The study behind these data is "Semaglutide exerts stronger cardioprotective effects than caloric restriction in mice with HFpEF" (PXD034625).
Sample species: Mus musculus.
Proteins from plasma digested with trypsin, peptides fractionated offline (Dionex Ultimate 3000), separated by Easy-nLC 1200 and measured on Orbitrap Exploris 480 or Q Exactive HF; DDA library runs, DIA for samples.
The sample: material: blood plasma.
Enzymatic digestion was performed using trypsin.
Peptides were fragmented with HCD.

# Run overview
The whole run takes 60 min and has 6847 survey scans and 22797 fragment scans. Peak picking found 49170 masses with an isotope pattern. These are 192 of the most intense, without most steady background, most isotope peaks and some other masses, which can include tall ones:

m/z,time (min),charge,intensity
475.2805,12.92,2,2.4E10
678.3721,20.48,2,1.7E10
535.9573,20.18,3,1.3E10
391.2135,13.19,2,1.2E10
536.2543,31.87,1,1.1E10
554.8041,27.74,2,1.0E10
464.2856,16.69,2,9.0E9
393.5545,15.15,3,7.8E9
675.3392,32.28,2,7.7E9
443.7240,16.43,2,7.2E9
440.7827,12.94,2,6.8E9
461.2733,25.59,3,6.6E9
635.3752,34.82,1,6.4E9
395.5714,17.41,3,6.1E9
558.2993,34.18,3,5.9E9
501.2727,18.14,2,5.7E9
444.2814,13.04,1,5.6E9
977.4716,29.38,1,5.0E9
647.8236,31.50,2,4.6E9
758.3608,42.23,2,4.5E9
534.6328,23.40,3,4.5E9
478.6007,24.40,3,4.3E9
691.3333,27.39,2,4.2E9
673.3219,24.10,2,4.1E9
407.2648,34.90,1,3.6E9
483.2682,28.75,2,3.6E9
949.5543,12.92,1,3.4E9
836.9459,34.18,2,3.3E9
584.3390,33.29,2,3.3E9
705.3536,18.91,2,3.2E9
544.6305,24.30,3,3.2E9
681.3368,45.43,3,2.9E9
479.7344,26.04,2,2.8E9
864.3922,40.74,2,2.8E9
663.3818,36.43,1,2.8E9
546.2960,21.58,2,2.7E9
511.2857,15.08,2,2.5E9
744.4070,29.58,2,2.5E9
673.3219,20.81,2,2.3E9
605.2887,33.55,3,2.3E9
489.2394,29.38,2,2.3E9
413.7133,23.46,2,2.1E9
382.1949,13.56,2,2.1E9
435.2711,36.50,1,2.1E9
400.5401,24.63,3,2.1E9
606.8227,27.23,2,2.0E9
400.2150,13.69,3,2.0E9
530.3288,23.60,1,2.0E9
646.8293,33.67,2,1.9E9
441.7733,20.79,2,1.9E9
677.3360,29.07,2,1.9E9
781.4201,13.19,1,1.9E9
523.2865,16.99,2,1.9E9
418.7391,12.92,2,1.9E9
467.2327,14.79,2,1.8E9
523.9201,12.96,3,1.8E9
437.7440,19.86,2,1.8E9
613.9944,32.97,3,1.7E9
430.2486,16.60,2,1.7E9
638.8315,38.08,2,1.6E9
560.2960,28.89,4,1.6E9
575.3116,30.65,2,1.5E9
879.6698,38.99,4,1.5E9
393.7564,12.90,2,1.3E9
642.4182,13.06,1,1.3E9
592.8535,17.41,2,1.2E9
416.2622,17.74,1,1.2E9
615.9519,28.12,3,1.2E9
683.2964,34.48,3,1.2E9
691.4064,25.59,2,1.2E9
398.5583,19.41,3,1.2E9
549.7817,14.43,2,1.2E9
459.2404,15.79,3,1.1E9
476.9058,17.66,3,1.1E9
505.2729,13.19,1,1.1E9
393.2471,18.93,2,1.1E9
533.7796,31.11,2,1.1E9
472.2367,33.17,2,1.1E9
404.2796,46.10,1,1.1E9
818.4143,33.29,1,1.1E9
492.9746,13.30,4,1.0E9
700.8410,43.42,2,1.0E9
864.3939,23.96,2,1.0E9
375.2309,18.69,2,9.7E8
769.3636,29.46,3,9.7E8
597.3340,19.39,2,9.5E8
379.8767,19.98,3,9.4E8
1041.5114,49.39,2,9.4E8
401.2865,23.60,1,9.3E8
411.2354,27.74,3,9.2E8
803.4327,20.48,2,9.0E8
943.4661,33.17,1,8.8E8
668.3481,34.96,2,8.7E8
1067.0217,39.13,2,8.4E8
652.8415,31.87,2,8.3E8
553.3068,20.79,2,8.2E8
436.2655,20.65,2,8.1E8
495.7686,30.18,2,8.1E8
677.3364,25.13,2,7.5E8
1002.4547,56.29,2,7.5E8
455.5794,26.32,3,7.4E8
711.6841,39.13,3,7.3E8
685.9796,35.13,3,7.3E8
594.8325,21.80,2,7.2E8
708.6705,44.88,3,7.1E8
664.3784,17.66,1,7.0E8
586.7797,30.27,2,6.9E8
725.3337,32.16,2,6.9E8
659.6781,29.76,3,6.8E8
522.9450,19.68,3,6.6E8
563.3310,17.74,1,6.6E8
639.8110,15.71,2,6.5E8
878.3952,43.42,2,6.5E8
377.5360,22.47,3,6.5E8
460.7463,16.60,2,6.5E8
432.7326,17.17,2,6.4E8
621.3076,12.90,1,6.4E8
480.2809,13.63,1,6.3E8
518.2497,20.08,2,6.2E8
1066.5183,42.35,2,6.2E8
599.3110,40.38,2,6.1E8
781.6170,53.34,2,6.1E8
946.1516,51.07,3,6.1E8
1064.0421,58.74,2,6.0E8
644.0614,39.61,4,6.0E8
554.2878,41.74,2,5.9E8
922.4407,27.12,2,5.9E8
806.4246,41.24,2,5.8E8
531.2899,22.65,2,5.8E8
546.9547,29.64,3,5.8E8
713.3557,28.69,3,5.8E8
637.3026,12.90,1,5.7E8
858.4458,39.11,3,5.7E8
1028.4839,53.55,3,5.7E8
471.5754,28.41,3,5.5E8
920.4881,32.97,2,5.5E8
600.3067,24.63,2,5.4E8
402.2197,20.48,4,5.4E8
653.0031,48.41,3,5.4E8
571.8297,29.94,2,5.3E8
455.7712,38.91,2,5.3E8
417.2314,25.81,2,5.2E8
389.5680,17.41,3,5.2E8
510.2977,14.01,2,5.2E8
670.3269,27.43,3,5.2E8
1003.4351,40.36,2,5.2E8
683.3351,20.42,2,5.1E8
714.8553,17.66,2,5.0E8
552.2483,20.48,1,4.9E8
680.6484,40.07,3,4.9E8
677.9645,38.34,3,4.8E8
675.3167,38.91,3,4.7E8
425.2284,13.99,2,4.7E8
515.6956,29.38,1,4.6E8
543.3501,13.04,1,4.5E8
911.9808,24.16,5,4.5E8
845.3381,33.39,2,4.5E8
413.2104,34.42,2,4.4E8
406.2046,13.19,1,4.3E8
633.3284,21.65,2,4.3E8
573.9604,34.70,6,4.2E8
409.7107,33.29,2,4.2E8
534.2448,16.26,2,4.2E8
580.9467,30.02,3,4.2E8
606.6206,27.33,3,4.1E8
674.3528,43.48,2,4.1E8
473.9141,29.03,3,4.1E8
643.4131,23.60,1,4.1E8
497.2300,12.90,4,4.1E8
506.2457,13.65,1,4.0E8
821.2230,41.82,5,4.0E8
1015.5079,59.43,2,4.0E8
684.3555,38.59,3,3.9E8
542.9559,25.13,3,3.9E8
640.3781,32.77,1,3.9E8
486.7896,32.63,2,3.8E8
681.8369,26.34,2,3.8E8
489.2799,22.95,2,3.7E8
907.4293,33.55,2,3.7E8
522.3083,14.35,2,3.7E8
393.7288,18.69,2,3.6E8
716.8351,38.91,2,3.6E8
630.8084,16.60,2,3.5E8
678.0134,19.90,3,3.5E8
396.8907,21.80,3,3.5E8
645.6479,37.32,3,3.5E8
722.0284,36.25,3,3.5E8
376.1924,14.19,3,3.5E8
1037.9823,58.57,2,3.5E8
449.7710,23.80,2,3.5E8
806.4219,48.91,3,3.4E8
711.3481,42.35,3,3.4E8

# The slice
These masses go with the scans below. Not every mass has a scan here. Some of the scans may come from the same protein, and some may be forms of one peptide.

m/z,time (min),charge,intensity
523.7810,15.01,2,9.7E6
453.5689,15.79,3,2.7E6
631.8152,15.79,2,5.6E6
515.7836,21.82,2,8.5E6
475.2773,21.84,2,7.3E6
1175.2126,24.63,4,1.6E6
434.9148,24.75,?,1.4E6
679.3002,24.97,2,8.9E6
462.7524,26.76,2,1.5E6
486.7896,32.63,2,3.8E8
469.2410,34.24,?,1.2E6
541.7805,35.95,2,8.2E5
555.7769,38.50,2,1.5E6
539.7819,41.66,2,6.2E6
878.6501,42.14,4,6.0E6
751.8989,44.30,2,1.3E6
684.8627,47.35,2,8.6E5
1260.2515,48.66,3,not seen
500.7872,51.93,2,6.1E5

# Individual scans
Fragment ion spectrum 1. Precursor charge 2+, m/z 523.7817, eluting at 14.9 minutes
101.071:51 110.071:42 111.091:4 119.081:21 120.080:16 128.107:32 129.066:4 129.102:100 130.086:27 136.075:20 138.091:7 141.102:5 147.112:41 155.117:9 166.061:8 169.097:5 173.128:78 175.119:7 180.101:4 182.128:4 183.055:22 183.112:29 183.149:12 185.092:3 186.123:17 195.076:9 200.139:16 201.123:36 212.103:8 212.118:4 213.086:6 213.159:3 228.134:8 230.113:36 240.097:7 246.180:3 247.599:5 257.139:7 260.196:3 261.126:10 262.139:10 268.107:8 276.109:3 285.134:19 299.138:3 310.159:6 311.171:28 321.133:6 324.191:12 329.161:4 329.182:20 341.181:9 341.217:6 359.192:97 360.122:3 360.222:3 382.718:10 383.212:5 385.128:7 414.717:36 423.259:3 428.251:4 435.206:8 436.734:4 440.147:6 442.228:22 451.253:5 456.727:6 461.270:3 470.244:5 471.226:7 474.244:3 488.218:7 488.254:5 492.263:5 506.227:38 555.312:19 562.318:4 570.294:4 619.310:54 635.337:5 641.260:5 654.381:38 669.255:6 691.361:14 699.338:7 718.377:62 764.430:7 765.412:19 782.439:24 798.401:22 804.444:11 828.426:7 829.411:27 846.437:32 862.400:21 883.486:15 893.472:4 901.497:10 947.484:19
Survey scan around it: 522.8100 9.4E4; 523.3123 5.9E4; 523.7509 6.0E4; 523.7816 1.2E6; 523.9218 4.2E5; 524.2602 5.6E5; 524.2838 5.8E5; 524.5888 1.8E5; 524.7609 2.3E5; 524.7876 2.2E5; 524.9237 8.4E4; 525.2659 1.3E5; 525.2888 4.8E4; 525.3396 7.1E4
Plausible peptides:
1) VTQVIM(+15.99)PDK: firm
From: Coagulation factor VII (F7, P70375)
Labelled peaks: immonium Q at 101.071; y1-18 at 129.102; y1-17 at 130.086; y1 at 147.112; a2 at 173.128; b2-18 at 183.112; PD-28 internal at 185.092; QV-28 internal at 200.139; b2 at 201.123; TQ-18 internal at 212.103; PD internal at 213.086; VI internal at 213.159; QV internal at 228.134; TQ internal at 230.113; IM(+15.99) internal at 261.126; y2 at 262.139; y5(2+) at 310.159; b3-18 at 311.171; b3 at 329.182; y3-18 at 341.181; QVI internal at 341.217; y3 at 359.192; M(+15.99)PD internal at 360.122; y7-18(2+) at 414.717; b4 at 428.251; y4-64 at 442.228; y8(2+) at 474.244; y4-18 at 488.218; QVIM(+15.99) internal at 488.254; y4 at 506.227; y5-64 at 555.312; y5 at 619.310; y6-64 at 654.381; y6 at 718.377; y7-64 at 782.439; y7-18 at 828.426; y7-17 at 829.411; y7 at 846.437; y8-64 at 883.486; y8 at 947.484
Looks chimeric with: FHSC(+57.02)HPLETTNVK (3+, m/z 523.92): y2 at 246.180; b2 at 285.134; y3 at 360.222; y4 at 461.270; y5 at 562.318; b5 at 669.255; y6 at 691.361; y7 at 804.444; y8 at 901.497

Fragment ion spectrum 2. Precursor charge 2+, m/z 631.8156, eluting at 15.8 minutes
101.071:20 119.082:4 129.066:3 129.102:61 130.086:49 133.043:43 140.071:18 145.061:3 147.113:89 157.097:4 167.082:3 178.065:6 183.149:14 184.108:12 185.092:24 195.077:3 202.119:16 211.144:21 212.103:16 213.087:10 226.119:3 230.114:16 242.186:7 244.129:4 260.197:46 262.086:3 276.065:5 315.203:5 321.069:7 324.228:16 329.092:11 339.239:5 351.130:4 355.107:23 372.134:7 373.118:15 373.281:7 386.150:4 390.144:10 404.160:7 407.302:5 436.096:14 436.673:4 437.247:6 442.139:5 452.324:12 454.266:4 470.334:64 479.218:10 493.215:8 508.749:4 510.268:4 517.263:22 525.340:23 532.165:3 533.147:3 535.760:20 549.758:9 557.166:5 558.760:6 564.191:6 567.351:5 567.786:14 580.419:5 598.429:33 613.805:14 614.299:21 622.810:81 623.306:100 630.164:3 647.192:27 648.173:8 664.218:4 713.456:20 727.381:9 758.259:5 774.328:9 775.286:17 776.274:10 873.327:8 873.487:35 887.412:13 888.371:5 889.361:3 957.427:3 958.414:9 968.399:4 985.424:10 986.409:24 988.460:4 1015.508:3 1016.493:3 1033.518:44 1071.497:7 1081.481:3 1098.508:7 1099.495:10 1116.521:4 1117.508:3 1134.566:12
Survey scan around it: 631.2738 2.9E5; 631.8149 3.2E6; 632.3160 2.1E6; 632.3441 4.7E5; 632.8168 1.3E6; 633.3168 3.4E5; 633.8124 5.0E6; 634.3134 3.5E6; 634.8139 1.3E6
Plausible peptides:
1) QTC(+57.02)C(+57.02)DKPLLK: firm
From: Albumin (Alb, P07724)
Labelled peaks: a1 at 101.071; y1-18 at 129.102; y1-17 at 130.086; immonium C(cam) at 133.043; y1 at 147.113; PL-28 internal at 183.149; a2 at 202.119; PL internal at 211.144; b2-18 at 212.103; b2-17 at 213.087; b2 at 230.114; y2-18 at 242.186; DK internal at 244.129; y2 at 260.197; TC(+57.02) internal at 262.086; C(+57.02)D internal at 276.065; C(+57.02)C(+57.02) internal at 321.069; PLL internal at 324.228; KPL internal at 339.239; b3-18 at 372.134; b3-17 at 373.118; y3 at 373.281; b3 at 390.144; C(+57.02)DK internal at 404.160; C(+57.02)C(+57.02)D internal at 436.096; b7-18(2+) at 436.673; y7(2+) at 437.247; y4-18 at 452.324; DKPL internal at 454.266; y4 at 470.334; b8-18(2+) at 493.215; y8-17(2+) at 508.749; y8(2+) at 517.263; b4-18 at 532.165; b4-17 at 533.147; b9-18(2+) at 549.758; b9(2+) at 558.760; C(+57.02)C(+57.02)DK internal at 564.191; y9(2+) at 567.786; y5 at 598.429; prec-18(2+) at 622.810; prec-17(2+) at 623.306; b5-18 at 647.192; b5-17 at 648.173; y6 at 713.456; b6-18 at 775.286; b6-17 at 776.274; b7-17 at 873.327; y7 at 873.487; b8-18 at 985.424; b8-17 at 986.409; y8-18 at 1015.508; y8-17 at 1016.493; y8 at 1033.518; b9-18 at 1098.508; b9-17 at 1099.495; b9 at 1116.521; y9 at 1134.566

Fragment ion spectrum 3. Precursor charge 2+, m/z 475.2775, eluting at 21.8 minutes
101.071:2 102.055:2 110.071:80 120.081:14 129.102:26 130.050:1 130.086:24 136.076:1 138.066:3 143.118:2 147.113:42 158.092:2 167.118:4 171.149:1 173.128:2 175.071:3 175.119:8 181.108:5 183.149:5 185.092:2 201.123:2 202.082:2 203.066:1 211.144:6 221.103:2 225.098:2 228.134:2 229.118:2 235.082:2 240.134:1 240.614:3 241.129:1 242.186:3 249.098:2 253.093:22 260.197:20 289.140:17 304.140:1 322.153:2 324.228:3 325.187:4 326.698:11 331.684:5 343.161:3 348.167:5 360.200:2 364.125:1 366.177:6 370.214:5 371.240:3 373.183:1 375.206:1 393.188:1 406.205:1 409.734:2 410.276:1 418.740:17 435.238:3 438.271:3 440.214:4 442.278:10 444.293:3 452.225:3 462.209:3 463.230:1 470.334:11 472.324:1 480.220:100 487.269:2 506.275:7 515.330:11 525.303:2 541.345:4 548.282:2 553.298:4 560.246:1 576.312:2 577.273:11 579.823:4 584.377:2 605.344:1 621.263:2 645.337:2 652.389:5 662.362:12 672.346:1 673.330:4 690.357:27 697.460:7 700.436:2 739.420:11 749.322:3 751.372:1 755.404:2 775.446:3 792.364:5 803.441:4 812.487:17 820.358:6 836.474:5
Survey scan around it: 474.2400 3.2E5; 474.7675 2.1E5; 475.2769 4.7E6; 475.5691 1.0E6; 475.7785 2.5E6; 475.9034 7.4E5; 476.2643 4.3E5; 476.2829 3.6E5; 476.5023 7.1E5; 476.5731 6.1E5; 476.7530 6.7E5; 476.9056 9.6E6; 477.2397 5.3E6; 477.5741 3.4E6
Plausible peptides:
1) HDLNPLIK: firm
From: Cation-independent mannose-6-phosphate receptor (Igf2r, Q07113)
Labelled peaks: immonium H at 110.071; y1-18 at 129.102; y1-17 at 130.086; y1 at 147.113; PL-28 internal at 183.149; DL-28 internal at 201.123; PL internal at 211.144; a2 at 225.098; LN internal at 228.134; DL internal at 229.118; b2-18 at 235.082; b4(2+) at 240.614; y2-18 at 242.186; b2 at 253.093; y2 at 260.197; b5(2+) at 289.140; PLI internal at 324.228; LNP internal at 325.187; DLN internal at 343.161; b3-18 at 348.167; b3 at 366.177; LNPL internal at 438.271; DLNP internal at 440.214; a4 at 452.225; b4-18 at 462.209; y4 at 470.334; b4 at 480.220; b5-17 at 560.246; b5 at 577.273; y5 at 584.377; a6 at 662.362; b6-18 at 672.346; b6-17 at 673.330; b6 at 690.357; y6 at 697.460; a7 at 775.446; b7 at 803.441; y7 at 812.487

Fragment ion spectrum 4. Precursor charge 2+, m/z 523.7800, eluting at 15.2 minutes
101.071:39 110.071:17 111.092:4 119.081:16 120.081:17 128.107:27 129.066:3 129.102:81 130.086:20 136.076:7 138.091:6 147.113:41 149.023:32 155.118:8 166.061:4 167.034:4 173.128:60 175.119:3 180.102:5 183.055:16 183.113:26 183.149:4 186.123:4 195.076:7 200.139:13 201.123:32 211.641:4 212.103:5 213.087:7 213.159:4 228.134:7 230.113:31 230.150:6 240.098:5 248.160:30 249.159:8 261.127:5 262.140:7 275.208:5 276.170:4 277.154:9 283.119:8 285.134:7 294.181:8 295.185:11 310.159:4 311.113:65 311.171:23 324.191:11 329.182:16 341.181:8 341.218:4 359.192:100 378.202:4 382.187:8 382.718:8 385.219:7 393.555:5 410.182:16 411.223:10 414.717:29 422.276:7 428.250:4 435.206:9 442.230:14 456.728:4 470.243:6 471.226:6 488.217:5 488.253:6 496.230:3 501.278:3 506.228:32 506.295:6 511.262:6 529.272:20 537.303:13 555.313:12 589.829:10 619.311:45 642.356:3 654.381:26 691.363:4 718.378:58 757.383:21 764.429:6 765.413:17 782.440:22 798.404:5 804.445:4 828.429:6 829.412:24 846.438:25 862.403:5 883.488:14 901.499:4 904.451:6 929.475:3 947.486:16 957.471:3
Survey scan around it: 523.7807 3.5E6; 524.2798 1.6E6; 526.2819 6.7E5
Same precursor as scan 1 and at about the same time. The peaks in common include that scan's y2, y3, y4, y5, y5(2+), y6, y7 and y8.
Plausible peptides:
1) VTQVIM(+15.99)PDK: firm
From: Coagulation factor VII (F7, P70375)
Labelled peaks: immonium Q at 101.071; y1-18 at 129.102; y1-17 at 130.086; y1 at 147.113; a2 at 173.128; b2-18 at 183.113; QV-28 internal at 200.139; b2 at 201.123; TQ-18 internal at 212.103; PD internal at 213.087; VI internal at 213.159; QV internal at 228.134; TQ internal at 230.113; IM(+15.99) internal at 261.127; y2 at 262.140; y5(2+) at 310.159; b3-18 at 311.171; b3 at 329.182; y3-18 at 341.181; QVI internal at 341.218; y3 at 359.192; b4-17 at 411.223; y7-18(2+) at 414.717; b4 at 428.250; y4-64 at 442.230; y4-18 at 488.217; QVIM(+15.99) internal at 488.253; y4 at 506.228; y5-64 at 555.313; y5 at 619.311; y6-64 at 654.381; y6 at 718.378; y7-64 at 782.440; y7-18 at 828.429; y7-17 at 829.412; y7 at 846.438; y8-64 at 883.488; y8-18 at 929.475; y8 at 947.486

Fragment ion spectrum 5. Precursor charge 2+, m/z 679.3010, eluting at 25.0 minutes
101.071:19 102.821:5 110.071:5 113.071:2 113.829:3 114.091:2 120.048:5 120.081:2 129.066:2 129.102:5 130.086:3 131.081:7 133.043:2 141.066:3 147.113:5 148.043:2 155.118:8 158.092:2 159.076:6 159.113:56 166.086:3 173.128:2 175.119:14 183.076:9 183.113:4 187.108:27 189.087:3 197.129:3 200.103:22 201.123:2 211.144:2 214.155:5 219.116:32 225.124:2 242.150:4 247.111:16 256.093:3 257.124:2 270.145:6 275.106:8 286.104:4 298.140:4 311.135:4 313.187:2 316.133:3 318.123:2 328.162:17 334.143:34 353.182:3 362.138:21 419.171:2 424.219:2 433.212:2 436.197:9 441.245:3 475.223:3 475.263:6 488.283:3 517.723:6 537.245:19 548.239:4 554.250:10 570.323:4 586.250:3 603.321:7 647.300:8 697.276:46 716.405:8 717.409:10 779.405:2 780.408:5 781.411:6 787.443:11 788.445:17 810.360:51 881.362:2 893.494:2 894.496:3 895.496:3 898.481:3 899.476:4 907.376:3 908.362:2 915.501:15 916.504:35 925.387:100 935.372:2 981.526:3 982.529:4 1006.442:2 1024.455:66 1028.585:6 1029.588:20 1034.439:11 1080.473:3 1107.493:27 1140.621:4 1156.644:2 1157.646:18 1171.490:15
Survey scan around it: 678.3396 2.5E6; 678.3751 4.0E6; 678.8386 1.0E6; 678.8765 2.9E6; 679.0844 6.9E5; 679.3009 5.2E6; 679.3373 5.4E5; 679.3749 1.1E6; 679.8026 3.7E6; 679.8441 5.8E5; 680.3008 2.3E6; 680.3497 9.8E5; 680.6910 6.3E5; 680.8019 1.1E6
Plausible peptides:
1) SVM(+15.99)VDLC(+57.02)TTC(+57.02)R: firm
From: von Willebrand factor (Vwf, Q8CIZ8)
Labelled peaks: immonium C(cam) at 133.043; y1-17 at 158.092; a2 at 159.113; y1 at 175.119; b2 at 187.108; VM(+15.99)-28 internal at 219.116; VM(+15.99) internal at 247.111; b3-64 at 270.145; b3-18 at 316.133; y2-17 at 318.123; b3 at 334.143; M(+15.99)VD internal at 362.138; y3-17 at 419.171; b4 at 433.212; y3 at 436.197; M(+15.99)VDL internal at 475.223; y4 at 537.245; b5 at 548.239; y9-64(2+) at 554.250; y9(2+) at 586.250; prec-64(2+) at 647.300; y5 at 697.276; y6 at 810.360; y7-18 at 907.376; y7-17 at 908.362; y7 at 925.387; y8-18 at 1006.442; y8 at 1024.455; y9-64 at 1107.493; y9 at 1171.490
Looks chimeric with: AQQIQALQSNVR (2+, m/z 678.37): b2 at 200.103; b3 at 328.162; b4 at 441.245; y4 at 475.263; y5 at 603.321; y6 at 716.405; y7 at 787.443; y8 at 915.501; y9 at 1028.585; y10 at 1156.644

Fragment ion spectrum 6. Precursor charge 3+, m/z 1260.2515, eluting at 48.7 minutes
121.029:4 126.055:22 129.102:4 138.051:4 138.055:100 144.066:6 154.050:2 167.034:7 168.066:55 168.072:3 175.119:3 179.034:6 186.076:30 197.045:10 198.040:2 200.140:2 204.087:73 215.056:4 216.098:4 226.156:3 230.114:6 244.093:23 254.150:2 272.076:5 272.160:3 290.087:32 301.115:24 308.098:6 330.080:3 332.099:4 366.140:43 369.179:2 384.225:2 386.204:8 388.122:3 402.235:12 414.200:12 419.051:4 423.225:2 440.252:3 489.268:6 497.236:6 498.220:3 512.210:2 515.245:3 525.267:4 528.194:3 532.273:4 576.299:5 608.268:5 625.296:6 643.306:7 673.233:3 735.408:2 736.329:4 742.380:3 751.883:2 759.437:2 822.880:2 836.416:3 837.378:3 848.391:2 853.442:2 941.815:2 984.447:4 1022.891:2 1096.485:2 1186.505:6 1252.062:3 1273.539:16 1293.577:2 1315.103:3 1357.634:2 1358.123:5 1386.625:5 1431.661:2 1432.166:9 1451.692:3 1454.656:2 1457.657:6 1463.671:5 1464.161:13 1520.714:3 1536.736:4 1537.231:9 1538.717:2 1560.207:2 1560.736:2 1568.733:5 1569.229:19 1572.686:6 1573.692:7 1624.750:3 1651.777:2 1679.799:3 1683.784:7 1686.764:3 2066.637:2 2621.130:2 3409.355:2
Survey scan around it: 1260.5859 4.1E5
Plausible peptides:
1) NEGITQPLPDSPKPM(+15.99)GTDQAIDALSSDFTC(+57.02)SSPTGK: good
From: Calpastatin (Cast, P51125)
Labelled peaks: y1-18 at 129.102; a2 at 216.098; b2 at 244.093; GIT-18 internal at 254.150; GIT internal at 272.160; b3 at 301.115; y4-18 at 384.225; a4 at 386.204; y4 at 402.235; b4 at 414.200; PLPD internal at 423.225; ITQP internal at 440.252; y5 at 489.268; b5-18 at 497.236; b5-17 at 498.220; b5 at 515.245; PDSPK internal at 525.267; y6 at 576.299; b6-18 at 625.296; b6 at 643.306; y7 at 736.329; b8-17 at 836.416; y8 at 837.378; b8 at 853.442; y9 at 984.447; y11 at 1186.505; y12 at 1273.539; y13 at 1386.625; y28-64(2+) at 1431.661; y28-18(2+) at 1454.656; y14 at 1457.657; y28(2+) at 1463.671; y28(2+) iso1 at 1464.161; y30-64(2+) at 1536.736; y30-64(2+) iso1 at 1537.231; y30-17(2+) at 1560.207; y30(2+) at 1568.733; y15 at 1572.686; y15 iso1 at 1573.692

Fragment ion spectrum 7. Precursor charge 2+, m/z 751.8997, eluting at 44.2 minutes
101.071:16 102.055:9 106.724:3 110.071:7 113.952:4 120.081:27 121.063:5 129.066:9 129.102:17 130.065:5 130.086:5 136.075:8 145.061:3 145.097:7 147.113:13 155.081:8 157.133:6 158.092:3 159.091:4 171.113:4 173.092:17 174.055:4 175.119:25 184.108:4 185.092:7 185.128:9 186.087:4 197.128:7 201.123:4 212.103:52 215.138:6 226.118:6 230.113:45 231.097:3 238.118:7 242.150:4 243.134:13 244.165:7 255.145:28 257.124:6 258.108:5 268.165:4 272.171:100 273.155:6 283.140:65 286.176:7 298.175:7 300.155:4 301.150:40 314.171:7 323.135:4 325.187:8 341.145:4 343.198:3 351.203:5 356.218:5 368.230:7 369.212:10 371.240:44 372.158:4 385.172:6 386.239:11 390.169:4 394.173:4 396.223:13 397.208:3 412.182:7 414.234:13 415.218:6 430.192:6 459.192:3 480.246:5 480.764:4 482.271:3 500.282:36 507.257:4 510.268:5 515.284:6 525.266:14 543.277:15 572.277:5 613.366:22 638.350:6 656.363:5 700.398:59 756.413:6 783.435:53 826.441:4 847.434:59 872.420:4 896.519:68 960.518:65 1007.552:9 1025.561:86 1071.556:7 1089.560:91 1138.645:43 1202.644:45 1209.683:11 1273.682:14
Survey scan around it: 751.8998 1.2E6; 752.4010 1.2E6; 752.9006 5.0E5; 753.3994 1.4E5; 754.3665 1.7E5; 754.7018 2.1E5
Plausible peptides:
1) GATALELM(+15.99)SIEVPR: firm
From: Coagulation factor VII (F7, P70375)
Labelled peaks: a2 at 101.071; immonium E at 102.055; b2 at 129.066; AT-28 internal at 145.097; AT-18 internal at 155.081; AL-28 internal at 157.133; y1-17 at 158.092; AT internal at 173.092; y1 at 175.119; AL internal at 185.128; VP internal at 197.128; SI internal at 201.123; b3-18 at 212.103; LE-28 internal at 215.138; b3 at 230.113; LE internal at 243.134; y2-17 at 255.145; TAL-18 internal at 268.165; y2 at 272.171; a4 at 273.155; b4-18 at 283.140; TAL internal at 286.176; b4 at 301.150; ALE internal at 314.171; LEL internal at 356.218; y3 at 371.240; ELM(+15.99)-18 internal at 372.158; a5 at 386.239; ELM(+15.99) internal at 390.169; b5-18 at 396.223; b5 at 414.234; y7-18(2+) at 415.218; y8(2+) at 480.764; y4-18 at 482.271; y4 at 500.282; a6 at 515.284; b6-18 at 525.266; b6 at 543.277; y5 at 613.366; b7-18 at 638.350; b7 at 656.363; y6 at 700.398; y7-64 at 783.435; y7 at 847.434; b9-18 at 872.420; y8-64 at 896.519; y8 at 960.518; y9-64 at 1025.561; y9-18 at 1071.556; y9 at 1089.560; y10-64 at 1138.645; y10 at 1202.644; y11-64 at 1209.683; y11 at 1273.682

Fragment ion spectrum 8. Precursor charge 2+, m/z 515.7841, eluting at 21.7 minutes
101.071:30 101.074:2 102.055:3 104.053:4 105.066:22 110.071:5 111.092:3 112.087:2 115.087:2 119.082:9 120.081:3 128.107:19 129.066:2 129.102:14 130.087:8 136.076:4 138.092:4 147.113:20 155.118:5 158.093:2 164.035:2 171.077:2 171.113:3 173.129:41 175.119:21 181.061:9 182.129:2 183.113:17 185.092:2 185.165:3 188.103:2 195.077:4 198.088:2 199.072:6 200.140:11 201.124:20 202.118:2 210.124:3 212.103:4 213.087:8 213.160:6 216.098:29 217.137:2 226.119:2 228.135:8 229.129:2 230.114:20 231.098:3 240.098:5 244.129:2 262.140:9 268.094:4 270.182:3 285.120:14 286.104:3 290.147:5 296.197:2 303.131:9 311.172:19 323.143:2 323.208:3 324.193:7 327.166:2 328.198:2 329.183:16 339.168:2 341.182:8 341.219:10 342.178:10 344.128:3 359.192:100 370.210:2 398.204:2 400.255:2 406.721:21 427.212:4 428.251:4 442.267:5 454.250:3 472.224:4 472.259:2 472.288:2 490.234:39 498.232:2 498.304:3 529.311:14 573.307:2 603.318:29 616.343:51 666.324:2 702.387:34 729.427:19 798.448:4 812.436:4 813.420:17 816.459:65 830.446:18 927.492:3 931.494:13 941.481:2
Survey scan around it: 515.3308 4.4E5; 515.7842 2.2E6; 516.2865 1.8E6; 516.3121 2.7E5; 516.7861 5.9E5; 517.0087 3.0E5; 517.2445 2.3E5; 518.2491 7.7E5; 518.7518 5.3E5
Relative to scan 4, the neutral mass is about 15.99 Da lighter. Shared peaks include scan 4's b2, b3, b4, y1, y2 and y3. Shifted by that mass: scan 4's y4 to 490.234, y5 to 603.318, y6 to 702.387, y7 to 830.446, y8 to 931.494.
Plausible peptides:
1) VTQVIMPDK: firm
From: Coagulation factor VII (F7, P70375)
Labelled peaks: immonium Q at 101.071; immonium M at 104.053; y1-18 at 129.102; y1-17 at 130.087; y1 at 147.113; a2 at 173.129; b2-18 at 183.113; PD-28 internal at 185.092; VI-28 internal at 185.165; QV-28 internal at 200.140; b2 at 201.124; TQ-28 internal at 202.118; TQ-18 internal at 212.103; PD internal at 213.087; VI internal at 213.160; QV internal at 228.135; TQ internal at 230.114; y2-18 at 244.129; y2 at 262.140; b3-18 at 311.172; b3 at 329.183; y3-18 at 341.182; QVI internal at 341.219; MPD internal at 344.128; y3 at 359.192; a4 at 400.255; y7-18(2+) at 406.721; b4 at 428.251; TQVI internal at 442.267; y4-18 at 472.224; QVIM internal at 472.259; y4 at 490.234; y5 at 603.318; y6 at 702.387; y7-18 at 812.436; y7-17 at 813.420; y7 at 830.446; y8 at 931.494

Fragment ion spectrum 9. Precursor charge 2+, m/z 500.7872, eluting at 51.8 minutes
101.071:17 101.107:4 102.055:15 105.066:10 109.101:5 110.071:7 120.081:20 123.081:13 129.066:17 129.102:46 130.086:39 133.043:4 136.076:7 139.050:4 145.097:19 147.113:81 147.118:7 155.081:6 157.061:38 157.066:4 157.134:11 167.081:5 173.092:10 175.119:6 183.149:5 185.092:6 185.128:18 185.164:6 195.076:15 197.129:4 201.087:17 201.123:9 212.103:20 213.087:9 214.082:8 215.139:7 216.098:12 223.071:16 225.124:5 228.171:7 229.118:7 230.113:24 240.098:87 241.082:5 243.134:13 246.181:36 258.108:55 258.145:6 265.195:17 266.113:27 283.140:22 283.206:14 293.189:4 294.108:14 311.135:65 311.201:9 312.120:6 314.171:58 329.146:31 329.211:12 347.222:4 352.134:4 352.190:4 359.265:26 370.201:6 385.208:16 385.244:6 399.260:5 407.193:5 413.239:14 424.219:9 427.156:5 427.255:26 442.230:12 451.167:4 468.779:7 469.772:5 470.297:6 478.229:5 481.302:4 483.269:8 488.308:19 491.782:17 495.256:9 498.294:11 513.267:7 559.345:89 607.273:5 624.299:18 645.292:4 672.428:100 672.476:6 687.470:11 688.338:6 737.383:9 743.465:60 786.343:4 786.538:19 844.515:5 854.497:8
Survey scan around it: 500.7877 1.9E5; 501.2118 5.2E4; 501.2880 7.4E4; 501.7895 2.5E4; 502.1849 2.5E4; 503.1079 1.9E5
Plausible peptides:
1) (+27.99)-QTALAELVK: good
From: Albumin (Alb, P07724)
Labelled peaks: immonium Q at 101.071; immonium K at 101.107; immonium E at 102.055; a1 at 129.066; y1-18 at 129.102; y1-17 at 130.086; TA-28 internal at 145.097; y1 at 147.113; TA-18 internal at 155.081; b1 at 157.061; AL-28 internal at 157.134; TA internal at 173.092; AL internal at 185.128; AE internal at 201.087; EL-28 internal at 215.139; EL-18 internal at 225.124; y2-18 at 228.171; a2 at 230.113; b2-18 at 240.098; b2-17 at 241.082; EL internal at 243.134; y2 at 246.181; b2 at 258.108; b3-18 at 311.135; b3-17 at 312.120; LAE internal at 314.171; b3 at 329.146; y3 at 359.265; ALAE internal at 385.208; AELV internal at 413.239; b4-18 at 424.219; LAEL internal at 427.255; b4 at 442.230; y4-18 at 470.297; y4 at 488.308; prec-18(2+) at 491.782; b5-18 at 495.256; b5 at 513.267; y5 at 559.345; b6-18 at 624.299; y6 at 672.428; b7-18 at 737.383; y7 at 743.465; y8 at 844.515

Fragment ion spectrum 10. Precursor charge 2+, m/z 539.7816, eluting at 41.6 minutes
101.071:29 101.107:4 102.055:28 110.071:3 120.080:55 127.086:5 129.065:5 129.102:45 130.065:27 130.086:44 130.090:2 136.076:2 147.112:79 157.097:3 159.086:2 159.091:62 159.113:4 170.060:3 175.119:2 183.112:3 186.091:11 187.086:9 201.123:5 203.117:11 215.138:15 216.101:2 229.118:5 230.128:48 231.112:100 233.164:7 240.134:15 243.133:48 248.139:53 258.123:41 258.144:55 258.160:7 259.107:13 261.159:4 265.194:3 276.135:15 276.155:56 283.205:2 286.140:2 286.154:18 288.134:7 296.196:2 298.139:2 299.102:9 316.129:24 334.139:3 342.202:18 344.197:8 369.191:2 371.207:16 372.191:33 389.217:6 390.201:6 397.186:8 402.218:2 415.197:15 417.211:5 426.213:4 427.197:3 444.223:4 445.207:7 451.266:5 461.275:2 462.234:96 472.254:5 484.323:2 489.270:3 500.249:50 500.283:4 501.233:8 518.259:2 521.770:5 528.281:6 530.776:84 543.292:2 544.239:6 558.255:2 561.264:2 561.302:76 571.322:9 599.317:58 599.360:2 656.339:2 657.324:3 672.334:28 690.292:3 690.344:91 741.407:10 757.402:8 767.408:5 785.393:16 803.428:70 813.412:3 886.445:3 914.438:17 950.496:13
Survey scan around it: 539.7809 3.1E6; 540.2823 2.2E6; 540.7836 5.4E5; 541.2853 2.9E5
Plausible peptides:
1) QFLEVWEK: firm
From: Acylamino-acid-releasing enzyme (Apeh, Q8R146)
Labelled peaks: a1 at 101.071; immonium K at 101.107; immonium E at 102.055; immonium F at 120.080; y1-18 at 129.102; y1-17 at 130.086; y1 at 147.112; immonium W at 159.091; EV-28 internal at 201.123; LE-28 internal at 215.138; EV internal at 229.118; FL-28 internal at 233.164; LE internal at 243.133; a2 at 248.139; b2-18 at 258.123; y2-18 at 258.144; VW-28 internal at 258.160; b2-17 at 259.107; FL internal at 261.159; b2 at 276.135; y2 at 276.155; VW internal at 286.154; WE-28 internal at 288.134; WE internal at 316.129; LEV internal at 342.202; b3-18 at 371.207; b3-17 at 372.191; b3 at 389.217; FLE internal at 390.201; EVW-18 internal at 397.186; y6(2+) at 402.218; EVW internal at 415.197; y3-18 at 444.223; y3-17 at 445.207; y3 at 462.234; FLEV internal at 489.270; b4-18 at 500.249; b4-17 at 501.233; b4 at 518.259; LEVW internal at 528.281; prec-18(2+) at 530.776; y4-18 at 543.292; EVWE internal at 544.239; y4 at 561.302; b5-18 at 599.317; y5-18 at 672.334; y5 at 690.344; b6-18 at 785.393; y6 at 803.428; b7-18 at 914.438; y7 at 950.496

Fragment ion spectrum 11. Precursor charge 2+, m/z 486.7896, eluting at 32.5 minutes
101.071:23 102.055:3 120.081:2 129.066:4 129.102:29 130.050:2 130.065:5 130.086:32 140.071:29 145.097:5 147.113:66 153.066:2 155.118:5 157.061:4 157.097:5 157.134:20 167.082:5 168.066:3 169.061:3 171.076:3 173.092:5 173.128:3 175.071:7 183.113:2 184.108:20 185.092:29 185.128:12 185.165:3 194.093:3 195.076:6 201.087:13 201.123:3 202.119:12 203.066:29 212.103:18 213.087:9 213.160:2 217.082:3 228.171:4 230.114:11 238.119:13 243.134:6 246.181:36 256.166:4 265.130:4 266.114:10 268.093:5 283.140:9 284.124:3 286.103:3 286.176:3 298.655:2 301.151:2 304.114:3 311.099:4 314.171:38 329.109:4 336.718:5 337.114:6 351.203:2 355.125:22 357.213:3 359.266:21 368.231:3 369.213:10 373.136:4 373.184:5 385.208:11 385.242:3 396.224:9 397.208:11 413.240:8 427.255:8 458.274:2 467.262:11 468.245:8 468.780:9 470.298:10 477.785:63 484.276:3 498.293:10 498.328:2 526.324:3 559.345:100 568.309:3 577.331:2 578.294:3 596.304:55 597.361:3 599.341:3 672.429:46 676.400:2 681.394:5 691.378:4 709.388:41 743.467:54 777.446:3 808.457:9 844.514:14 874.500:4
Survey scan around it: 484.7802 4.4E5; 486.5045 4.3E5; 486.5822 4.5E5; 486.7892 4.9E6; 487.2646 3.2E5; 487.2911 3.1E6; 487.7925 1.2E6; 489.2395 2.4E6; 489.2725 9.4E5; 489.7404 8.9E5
Relative to scan 9, the neutral mass is about 28.00 Da lighter. Shared peaks include that scan's y1, y2, y3, y5, y6, y7 and y8. Shifted by that mass: scan 9's b2 to 230.114, b3 to 301.151.
Plausible peptides:
1) QTALAELVK: firm
From: Albumin (Alb, P07724)
Labelled peaks: a1 at 101.071; immonium E at 102.055; y1-18 at 129.102; y1-17 at 130.086; TA-28 internal at 145.097; y1 at 147.113; AL-28 internal at 157.134; TA internal at 173.092; AL internal at 185.128; LV-28 internal at 185.165; AE internal at 201.087; a2 at 202.119; b2-18 at 212.103; b2-17 at 213.087; LV internal at 213.160; y2-18 at 228.171; b2 at 230.114; EL internal at 243.134; y2 at 246.181; ALA internal at 256.166; b3-18 at 283.140; b3-17 at 284.124; TAL internal at 286.176; b3 at 301.151; LAE internal at 314.171; y6(2+) at 336.718; TALA internal at 357.213; y3 at 359.266; ALAE internal at 385.208; b4-18 at 396.224; b4-17 at 397.208; AELV internal at 413.240; LAEL internal at 427.255; b5-18 at 467.262; b5-17 at 468.245; y4-18 at 470.298; prec-18(2+) at 477.785; y5 at 559.345; b6-18 at 596.304; y6 at 672.429; b7-18 at 709.388; y7 at 743.467; b8-18 at 808.457; y8 at 844.514

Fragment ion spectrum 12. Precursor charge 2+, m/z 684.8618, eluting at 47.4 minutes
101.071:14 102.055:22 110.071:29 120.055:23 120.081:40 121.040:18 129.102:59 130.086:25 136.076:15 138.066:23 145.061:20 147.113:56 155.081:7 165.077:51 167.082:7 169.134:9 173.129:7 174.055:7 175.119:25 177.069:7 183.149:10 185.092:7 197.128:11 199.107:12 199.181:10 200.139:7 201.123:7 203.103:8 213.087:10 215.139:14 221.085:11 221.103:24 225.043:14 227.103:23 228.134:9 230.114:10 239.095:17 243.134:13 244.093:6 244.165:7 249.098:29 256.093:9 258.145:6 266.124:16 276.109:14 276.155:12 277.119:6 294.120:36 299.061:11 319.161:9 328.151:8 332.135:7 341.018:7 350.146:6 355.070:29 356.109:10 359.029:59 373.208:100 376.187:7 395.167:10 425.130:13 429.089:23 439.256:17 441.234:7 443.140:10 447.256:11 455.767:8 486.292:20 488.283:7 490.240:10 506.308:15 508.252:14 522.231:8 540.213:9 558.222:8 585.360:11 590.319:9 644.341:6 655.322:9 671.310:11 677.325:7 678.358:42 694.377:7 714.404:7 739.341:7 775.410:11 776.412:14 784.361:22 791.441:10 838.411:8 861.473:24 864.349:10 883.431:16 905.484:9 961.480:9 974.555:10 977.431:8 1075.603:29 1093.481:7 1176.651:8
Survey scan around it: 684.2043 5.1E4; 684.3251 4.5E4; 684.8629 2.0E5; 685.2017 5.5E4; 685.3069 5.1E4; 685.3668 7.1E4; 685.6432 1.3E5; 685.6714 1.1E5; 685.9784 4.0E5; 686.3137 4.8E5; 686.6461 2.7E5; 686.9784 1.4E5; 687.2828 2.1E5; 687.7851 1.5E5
Plausible peptides: unknown

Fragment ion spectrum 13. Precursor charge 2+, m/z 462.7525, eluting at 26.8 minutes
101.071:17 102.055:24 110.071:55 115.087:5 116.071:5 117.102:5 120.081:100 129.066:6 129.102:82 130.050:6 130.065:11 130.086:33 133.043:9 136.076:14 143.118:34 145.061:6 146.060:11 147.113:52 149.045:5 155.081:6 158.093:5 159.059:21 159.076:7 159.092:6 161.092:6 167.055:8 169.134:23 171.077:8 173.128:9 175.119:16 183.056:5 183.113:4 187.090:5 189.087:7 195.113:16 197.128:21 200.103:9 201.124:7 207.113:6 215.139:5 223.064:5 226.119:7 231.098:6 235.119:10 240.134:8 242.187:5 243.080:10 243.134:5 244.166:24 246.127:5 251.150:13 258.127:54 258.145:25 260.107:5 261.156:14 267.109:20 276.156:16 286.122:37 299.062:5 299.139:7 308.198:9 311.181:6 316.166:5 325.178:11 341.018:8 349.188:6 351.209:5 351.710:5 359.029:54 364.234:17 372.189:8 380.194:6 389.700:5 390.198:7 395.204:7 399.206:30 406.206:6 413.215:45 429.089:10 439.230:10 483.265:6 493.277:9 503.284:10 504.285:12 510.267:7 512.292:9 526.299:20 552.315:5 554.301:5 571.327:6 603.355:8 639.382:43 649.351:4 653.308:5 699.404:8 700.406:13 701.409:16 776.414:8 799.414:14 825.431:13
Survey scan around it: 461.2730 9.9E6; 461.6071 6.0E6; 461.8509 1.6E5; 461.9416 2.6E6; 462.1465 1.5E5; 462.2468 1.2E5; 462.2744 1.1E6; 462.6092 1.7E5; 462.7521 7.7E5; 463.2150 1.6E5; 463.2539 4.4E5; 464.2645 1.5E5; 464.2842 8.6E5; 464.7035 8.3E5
Plausible peptides:
1) (+26.02)-VC(+57.02)LLHEK: good
From: Albumin (Alb, P07724)
Labelled peaks: immonium E at 102.055; immonium H at 110.071; y1-18 at 129.102; y1-17 at 130.086; immonium C(cam) at 133.043; y1 at 147.113; a2 at 258.127; y2-18 at 258.145; y2 at 276.156; b2 at 286.122; b5(2+) at 325.178; LLH internal at 364.234; LHE internal at 380.194; b6(2+) at 389.700; y3-18 at 395.204; b3 at 399.206; y3 at 413.215; LLHE internal at 493.277; b4 at 512.292; y4 at 526.299; y5 at 639.382; b5 at 649.351; y6 at 799.414

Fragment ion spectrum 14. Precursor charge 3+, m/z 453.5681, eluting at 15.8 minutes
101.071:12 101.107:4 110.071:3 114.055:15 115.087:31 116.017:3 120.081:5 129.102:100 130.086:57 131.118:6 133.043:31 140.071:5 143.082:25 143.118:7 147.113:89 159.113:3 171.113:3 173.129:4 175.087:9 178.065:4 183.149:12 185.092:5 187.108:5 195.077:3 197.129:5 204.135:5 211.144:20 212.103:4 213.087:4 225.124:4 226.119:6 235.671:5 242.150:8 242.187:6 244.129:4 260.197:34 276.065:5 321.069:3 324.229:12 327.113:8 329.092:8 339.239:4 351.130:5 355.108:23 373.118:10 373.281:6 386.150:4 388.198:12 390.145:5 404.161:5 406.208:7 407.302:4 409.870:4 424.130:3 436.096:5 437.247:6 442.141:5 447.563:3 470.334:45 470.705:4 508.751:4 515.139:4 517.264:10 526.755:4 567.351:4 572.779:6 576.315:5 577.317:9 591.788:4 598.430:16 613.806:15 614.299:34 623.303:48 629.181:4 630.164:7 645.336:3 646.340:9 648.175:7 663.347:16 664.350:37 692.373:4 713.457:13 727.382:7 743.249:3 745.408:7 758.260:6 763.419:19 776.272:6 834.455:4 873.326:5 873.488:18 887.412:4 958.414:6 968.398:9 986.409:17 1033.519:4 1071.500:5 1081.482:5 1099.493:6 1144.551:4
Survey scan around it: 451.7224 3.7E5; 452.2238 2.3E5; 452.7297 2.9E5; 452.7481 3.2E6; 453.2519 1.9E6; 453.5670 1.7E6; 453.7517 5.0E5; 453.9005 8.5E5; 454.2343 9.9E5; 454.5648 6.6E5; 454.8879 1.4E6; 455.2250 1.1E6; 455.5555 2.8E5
Plausible peptides:
1) LQ(-17.03)TC(+57.02)C(+57.02)DKPLLK: speculative
From: Albumin (Alb, P07724), if the peptide is right
Labelled peaks: immonium K at 101.107; y1-18 at 129.102; y1-17 at 130.086; immonium C(cam) at 133.043; y1 at 147.113; a2 at 197.129; b2 at 225.124; y4(2+) at 235.671; y2-18 at 242.187; y2 at 260.197; PLL internal at 324.229; KPL internal at 339.239; Q(-17.03)TC(+57.02)-18 internal at 355.108; Q(-17.03)TC(+57.02) internal at 373.118; y3 at 373.281; C(+57.02)DK internal at 404.161; C(+57.02)C(+57.02)D internal at 436.096; y7(2+) at 437.247; prec-18(3+) at 447.563; y4 at 470.334; y8-17(2+) at 508.751; y8(2+) at 517.264; y5 at 598.430; y10-18(2+) at 614.299; y10(2+) at 623.303; y6 at 713.457; b6-18 at 743.249; y7 at 873.488; a8 at 958.414; b8-18 at 968.398; b8 at 986.409; y8 at 1033.519; a9 at 1071.500; b9-18 at 1081.482; b9 at 1099.493

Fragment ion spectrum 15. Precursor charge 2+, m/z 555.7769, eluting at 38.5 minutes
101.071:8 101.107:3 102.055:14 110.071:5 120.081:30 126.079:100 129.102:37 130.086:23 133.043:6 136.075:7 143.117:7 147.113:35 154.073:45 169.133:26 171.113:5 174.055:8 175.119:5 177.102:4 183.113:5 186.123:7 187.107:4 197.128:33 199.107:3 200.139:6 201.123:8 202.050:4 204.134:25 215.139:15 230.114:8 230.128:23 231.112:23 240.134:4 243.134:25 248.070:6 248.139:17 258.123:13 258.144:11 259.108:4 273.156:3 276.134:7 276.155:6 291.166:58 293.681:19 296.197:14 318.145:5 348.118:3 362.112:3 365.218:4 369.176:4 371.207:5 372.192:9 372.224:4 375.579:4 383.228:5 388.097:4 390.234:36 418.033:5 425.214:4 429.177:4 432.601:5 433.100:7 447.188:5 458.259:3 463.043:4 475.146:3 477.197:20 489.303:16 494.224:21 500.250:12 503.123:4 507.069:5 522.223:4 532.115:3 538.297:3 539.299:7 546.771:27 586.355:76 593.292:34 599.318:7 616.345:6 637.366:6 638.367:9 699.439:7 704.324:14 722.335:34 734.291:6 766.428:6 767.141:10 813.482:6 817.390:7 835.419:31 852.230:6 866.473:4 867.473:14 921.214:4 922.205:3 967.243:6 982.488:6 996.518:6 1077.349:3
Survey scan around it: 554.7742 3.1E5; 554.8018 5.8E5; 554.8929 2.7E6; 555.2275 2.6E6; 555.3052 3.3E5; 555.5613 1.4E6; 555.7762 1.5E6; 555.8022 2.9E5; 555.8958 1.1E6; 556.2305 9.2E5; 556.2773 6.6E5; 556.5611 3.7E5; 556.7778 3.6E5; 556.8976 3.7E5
Against scan 10, this peptide measures about 31.99 Da heavier. The peaks in common include scan 10's b2, y1 and y2. Moved by the same mass: scan 10's y3 to 494.224, y4 to 593.292, y5 to 722.335, y6 to 835.419, y7 to 982.488.
Plausible peptides:
1) QFLEVW(+31.99)EK: good
From: Acylamino-acid-releasing enzyme (Apeh, Q8R146)
Labelled peaks: a1 at 101.071; immonium K at 101.107; immonium E at 102.055; immonium F at 120.081; y1-18 at 129.102; y1-17 at 130.086; y1 at 147.113; a2 at 248.139; b2-18 at 258.123; y2-18 at 258.144; b2-17 at 259.108; b2 at 276.134; y2 at 276.155; b3-18 at 371.207; b3-17 at 372.192; EVW(+31.99)-18 internal at 429.177; EVW(+31.99) internal at 447.188; y3-17 at 477.197; y3 at 494.224; b4-18 at 500.250; prec-18(2+) at 546.771; y4 at 593.292; b5-18 at 599.318; y5-18 at 704.324; y5 at 722.335; b6-18 at 817.390; y6 at 835.419; y7 at 982.488

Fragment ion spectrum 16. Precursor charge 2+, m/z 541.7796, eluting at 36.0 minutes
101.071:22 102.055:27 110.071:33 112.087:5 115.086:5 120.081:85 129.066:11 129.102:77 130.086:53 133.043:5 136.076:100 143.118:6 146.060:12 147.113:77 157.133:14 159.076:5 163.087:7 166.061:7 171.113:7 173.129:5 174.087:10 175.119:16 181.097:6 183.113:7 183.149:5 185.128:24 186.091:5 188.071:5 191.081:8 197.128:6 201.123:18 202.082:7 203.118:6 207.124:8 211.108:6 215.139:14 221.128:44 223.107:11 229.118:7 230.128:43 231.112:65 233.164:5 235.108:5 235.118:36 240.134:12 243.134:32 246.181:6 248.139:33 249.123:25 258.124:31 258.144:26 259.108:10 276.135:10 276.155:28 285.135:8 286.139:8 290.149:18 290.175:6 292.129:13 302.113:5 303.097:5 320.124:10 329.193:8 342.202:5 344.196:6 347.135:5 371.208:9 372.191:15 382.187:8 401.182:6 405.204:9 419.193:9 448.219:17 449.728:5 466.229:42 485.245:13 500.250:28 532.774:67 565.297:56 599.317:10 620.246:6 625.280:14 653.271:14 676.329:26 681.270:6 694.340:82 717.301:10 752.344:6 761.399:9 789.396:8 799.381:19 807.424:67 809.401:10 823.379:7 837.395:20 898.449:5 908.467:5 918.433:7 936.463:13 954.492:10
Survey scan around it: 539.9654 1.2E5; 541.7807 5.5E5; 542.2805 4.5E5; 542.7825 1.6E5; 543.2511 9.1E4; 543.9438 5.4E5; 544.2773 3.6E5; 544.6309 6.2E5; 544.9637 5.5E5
Compared with scan 10, this peptide measures about 4.00 Da heavier. Recurring here: scan 10's b2, y1 and y2. Moved by the same mass: that scan's y3 to 466.229, y4 to 565.297, y5 to 694.340, y6 to 807.424, y7 to 954.492.
Plausible peptides:
1) QFLEVW(+3.99)EK: good
From: Acylamino-acid-releasing enzyme (Apeh, Q8R146)
Labelled peaks: a1 at 101.071; immonium E at 102.055; immonium F at 120.081; y1-18 at 129.102; y1-17 at 130.086; y1 at 147.113; EV-28 internal at 201.123; EV-18 internal at 211.108; LE-28 internal at 215.139; EV internal at 229.118; LE internal at 243.134; a2 at 248.139; b2-18 at 258.124; y2-18 at 258.144; b2-17 at 259.108; b2 at 276.135; y2 at 276.155; VW(+3.99) internal at 290.149; W(+3.99)E-28 internal at 292.129; W(+3.99)E-18 internal at 302.113; W(+3.99)E internal at 320.124; LEV internal at 342.202; b3-18 at 371.208; b3-17 at 372.191; EVW(+3.99)-18 internal at 401.182; EVW(+3.99) internal at 419.193; y3-18 at 448.219; y3 at 466.229; b4-18 at 500.250; prec-18(2+) at 532.774; y4 at 565.297; b5-18 at 599.317; y5-18 at 676.329; y5 at 694.340; b6-18 at 789.396; y6 at 807.424; b7-18 at 918.433; y7 at 954.492

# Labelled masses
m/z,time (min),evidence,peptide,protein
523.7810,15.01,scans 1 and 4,VTQVIM(+15.99)PDK,F7
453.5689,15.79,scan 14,LQ(-17.03)TC(+57.02)C(+57.02)DKPLLK (only a guess),"Alb, if the peptide is right"
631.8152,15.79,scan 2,QTC(+57.02)C(+57.02)DKPLLK,Alb
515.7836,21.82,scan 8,VTQVIMPDK,F7
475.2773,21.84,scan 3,HDLNPLIK,Igf2r
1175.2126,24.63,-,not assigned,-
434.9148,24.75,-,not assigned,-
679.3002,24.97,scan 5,SVM(+15.99)VDLC(+57.02)TTC(+57.02)R,Vwf
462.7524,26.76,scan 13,(+26.02)-VC(+57.02)LLHEK,Alb
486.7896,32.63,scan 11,QTALAELVK,Alb
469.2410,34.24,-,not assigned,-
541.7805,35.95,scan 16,QFLEVW(+3.99)EK,Apeh
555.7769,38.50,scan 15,QFLEVW(+31.99)EK,Apeh
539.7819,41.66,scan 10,QFLEVWEK,Apeh
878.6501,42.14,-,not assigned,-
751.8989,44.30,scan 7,GATALELM(+15.99)SIEVPR,F7
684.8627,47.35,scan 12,not assigned,-
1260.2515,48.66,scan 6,NEGITQPLPDSPKPM(+15.99)GTDQAIDALSSDFTC(+57.02)SSPTGK,Cast
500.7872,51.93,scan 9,(+27.99)-QTALAELVK,Alb

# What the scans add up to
- Scans 1, 4, 7 and 8: 2 peptides of Coagulation factor VII (F7, P70375). These scans cover residues 266-274 and 332-345 of its 446 residues.
- Scans 2, 9, 11 and 13: 3 peptides of Albumin (Alb, P07724). These scans cover residues 300-309, 484-490 and 550-558 of its 608 residues. Scan 14 may belong here too.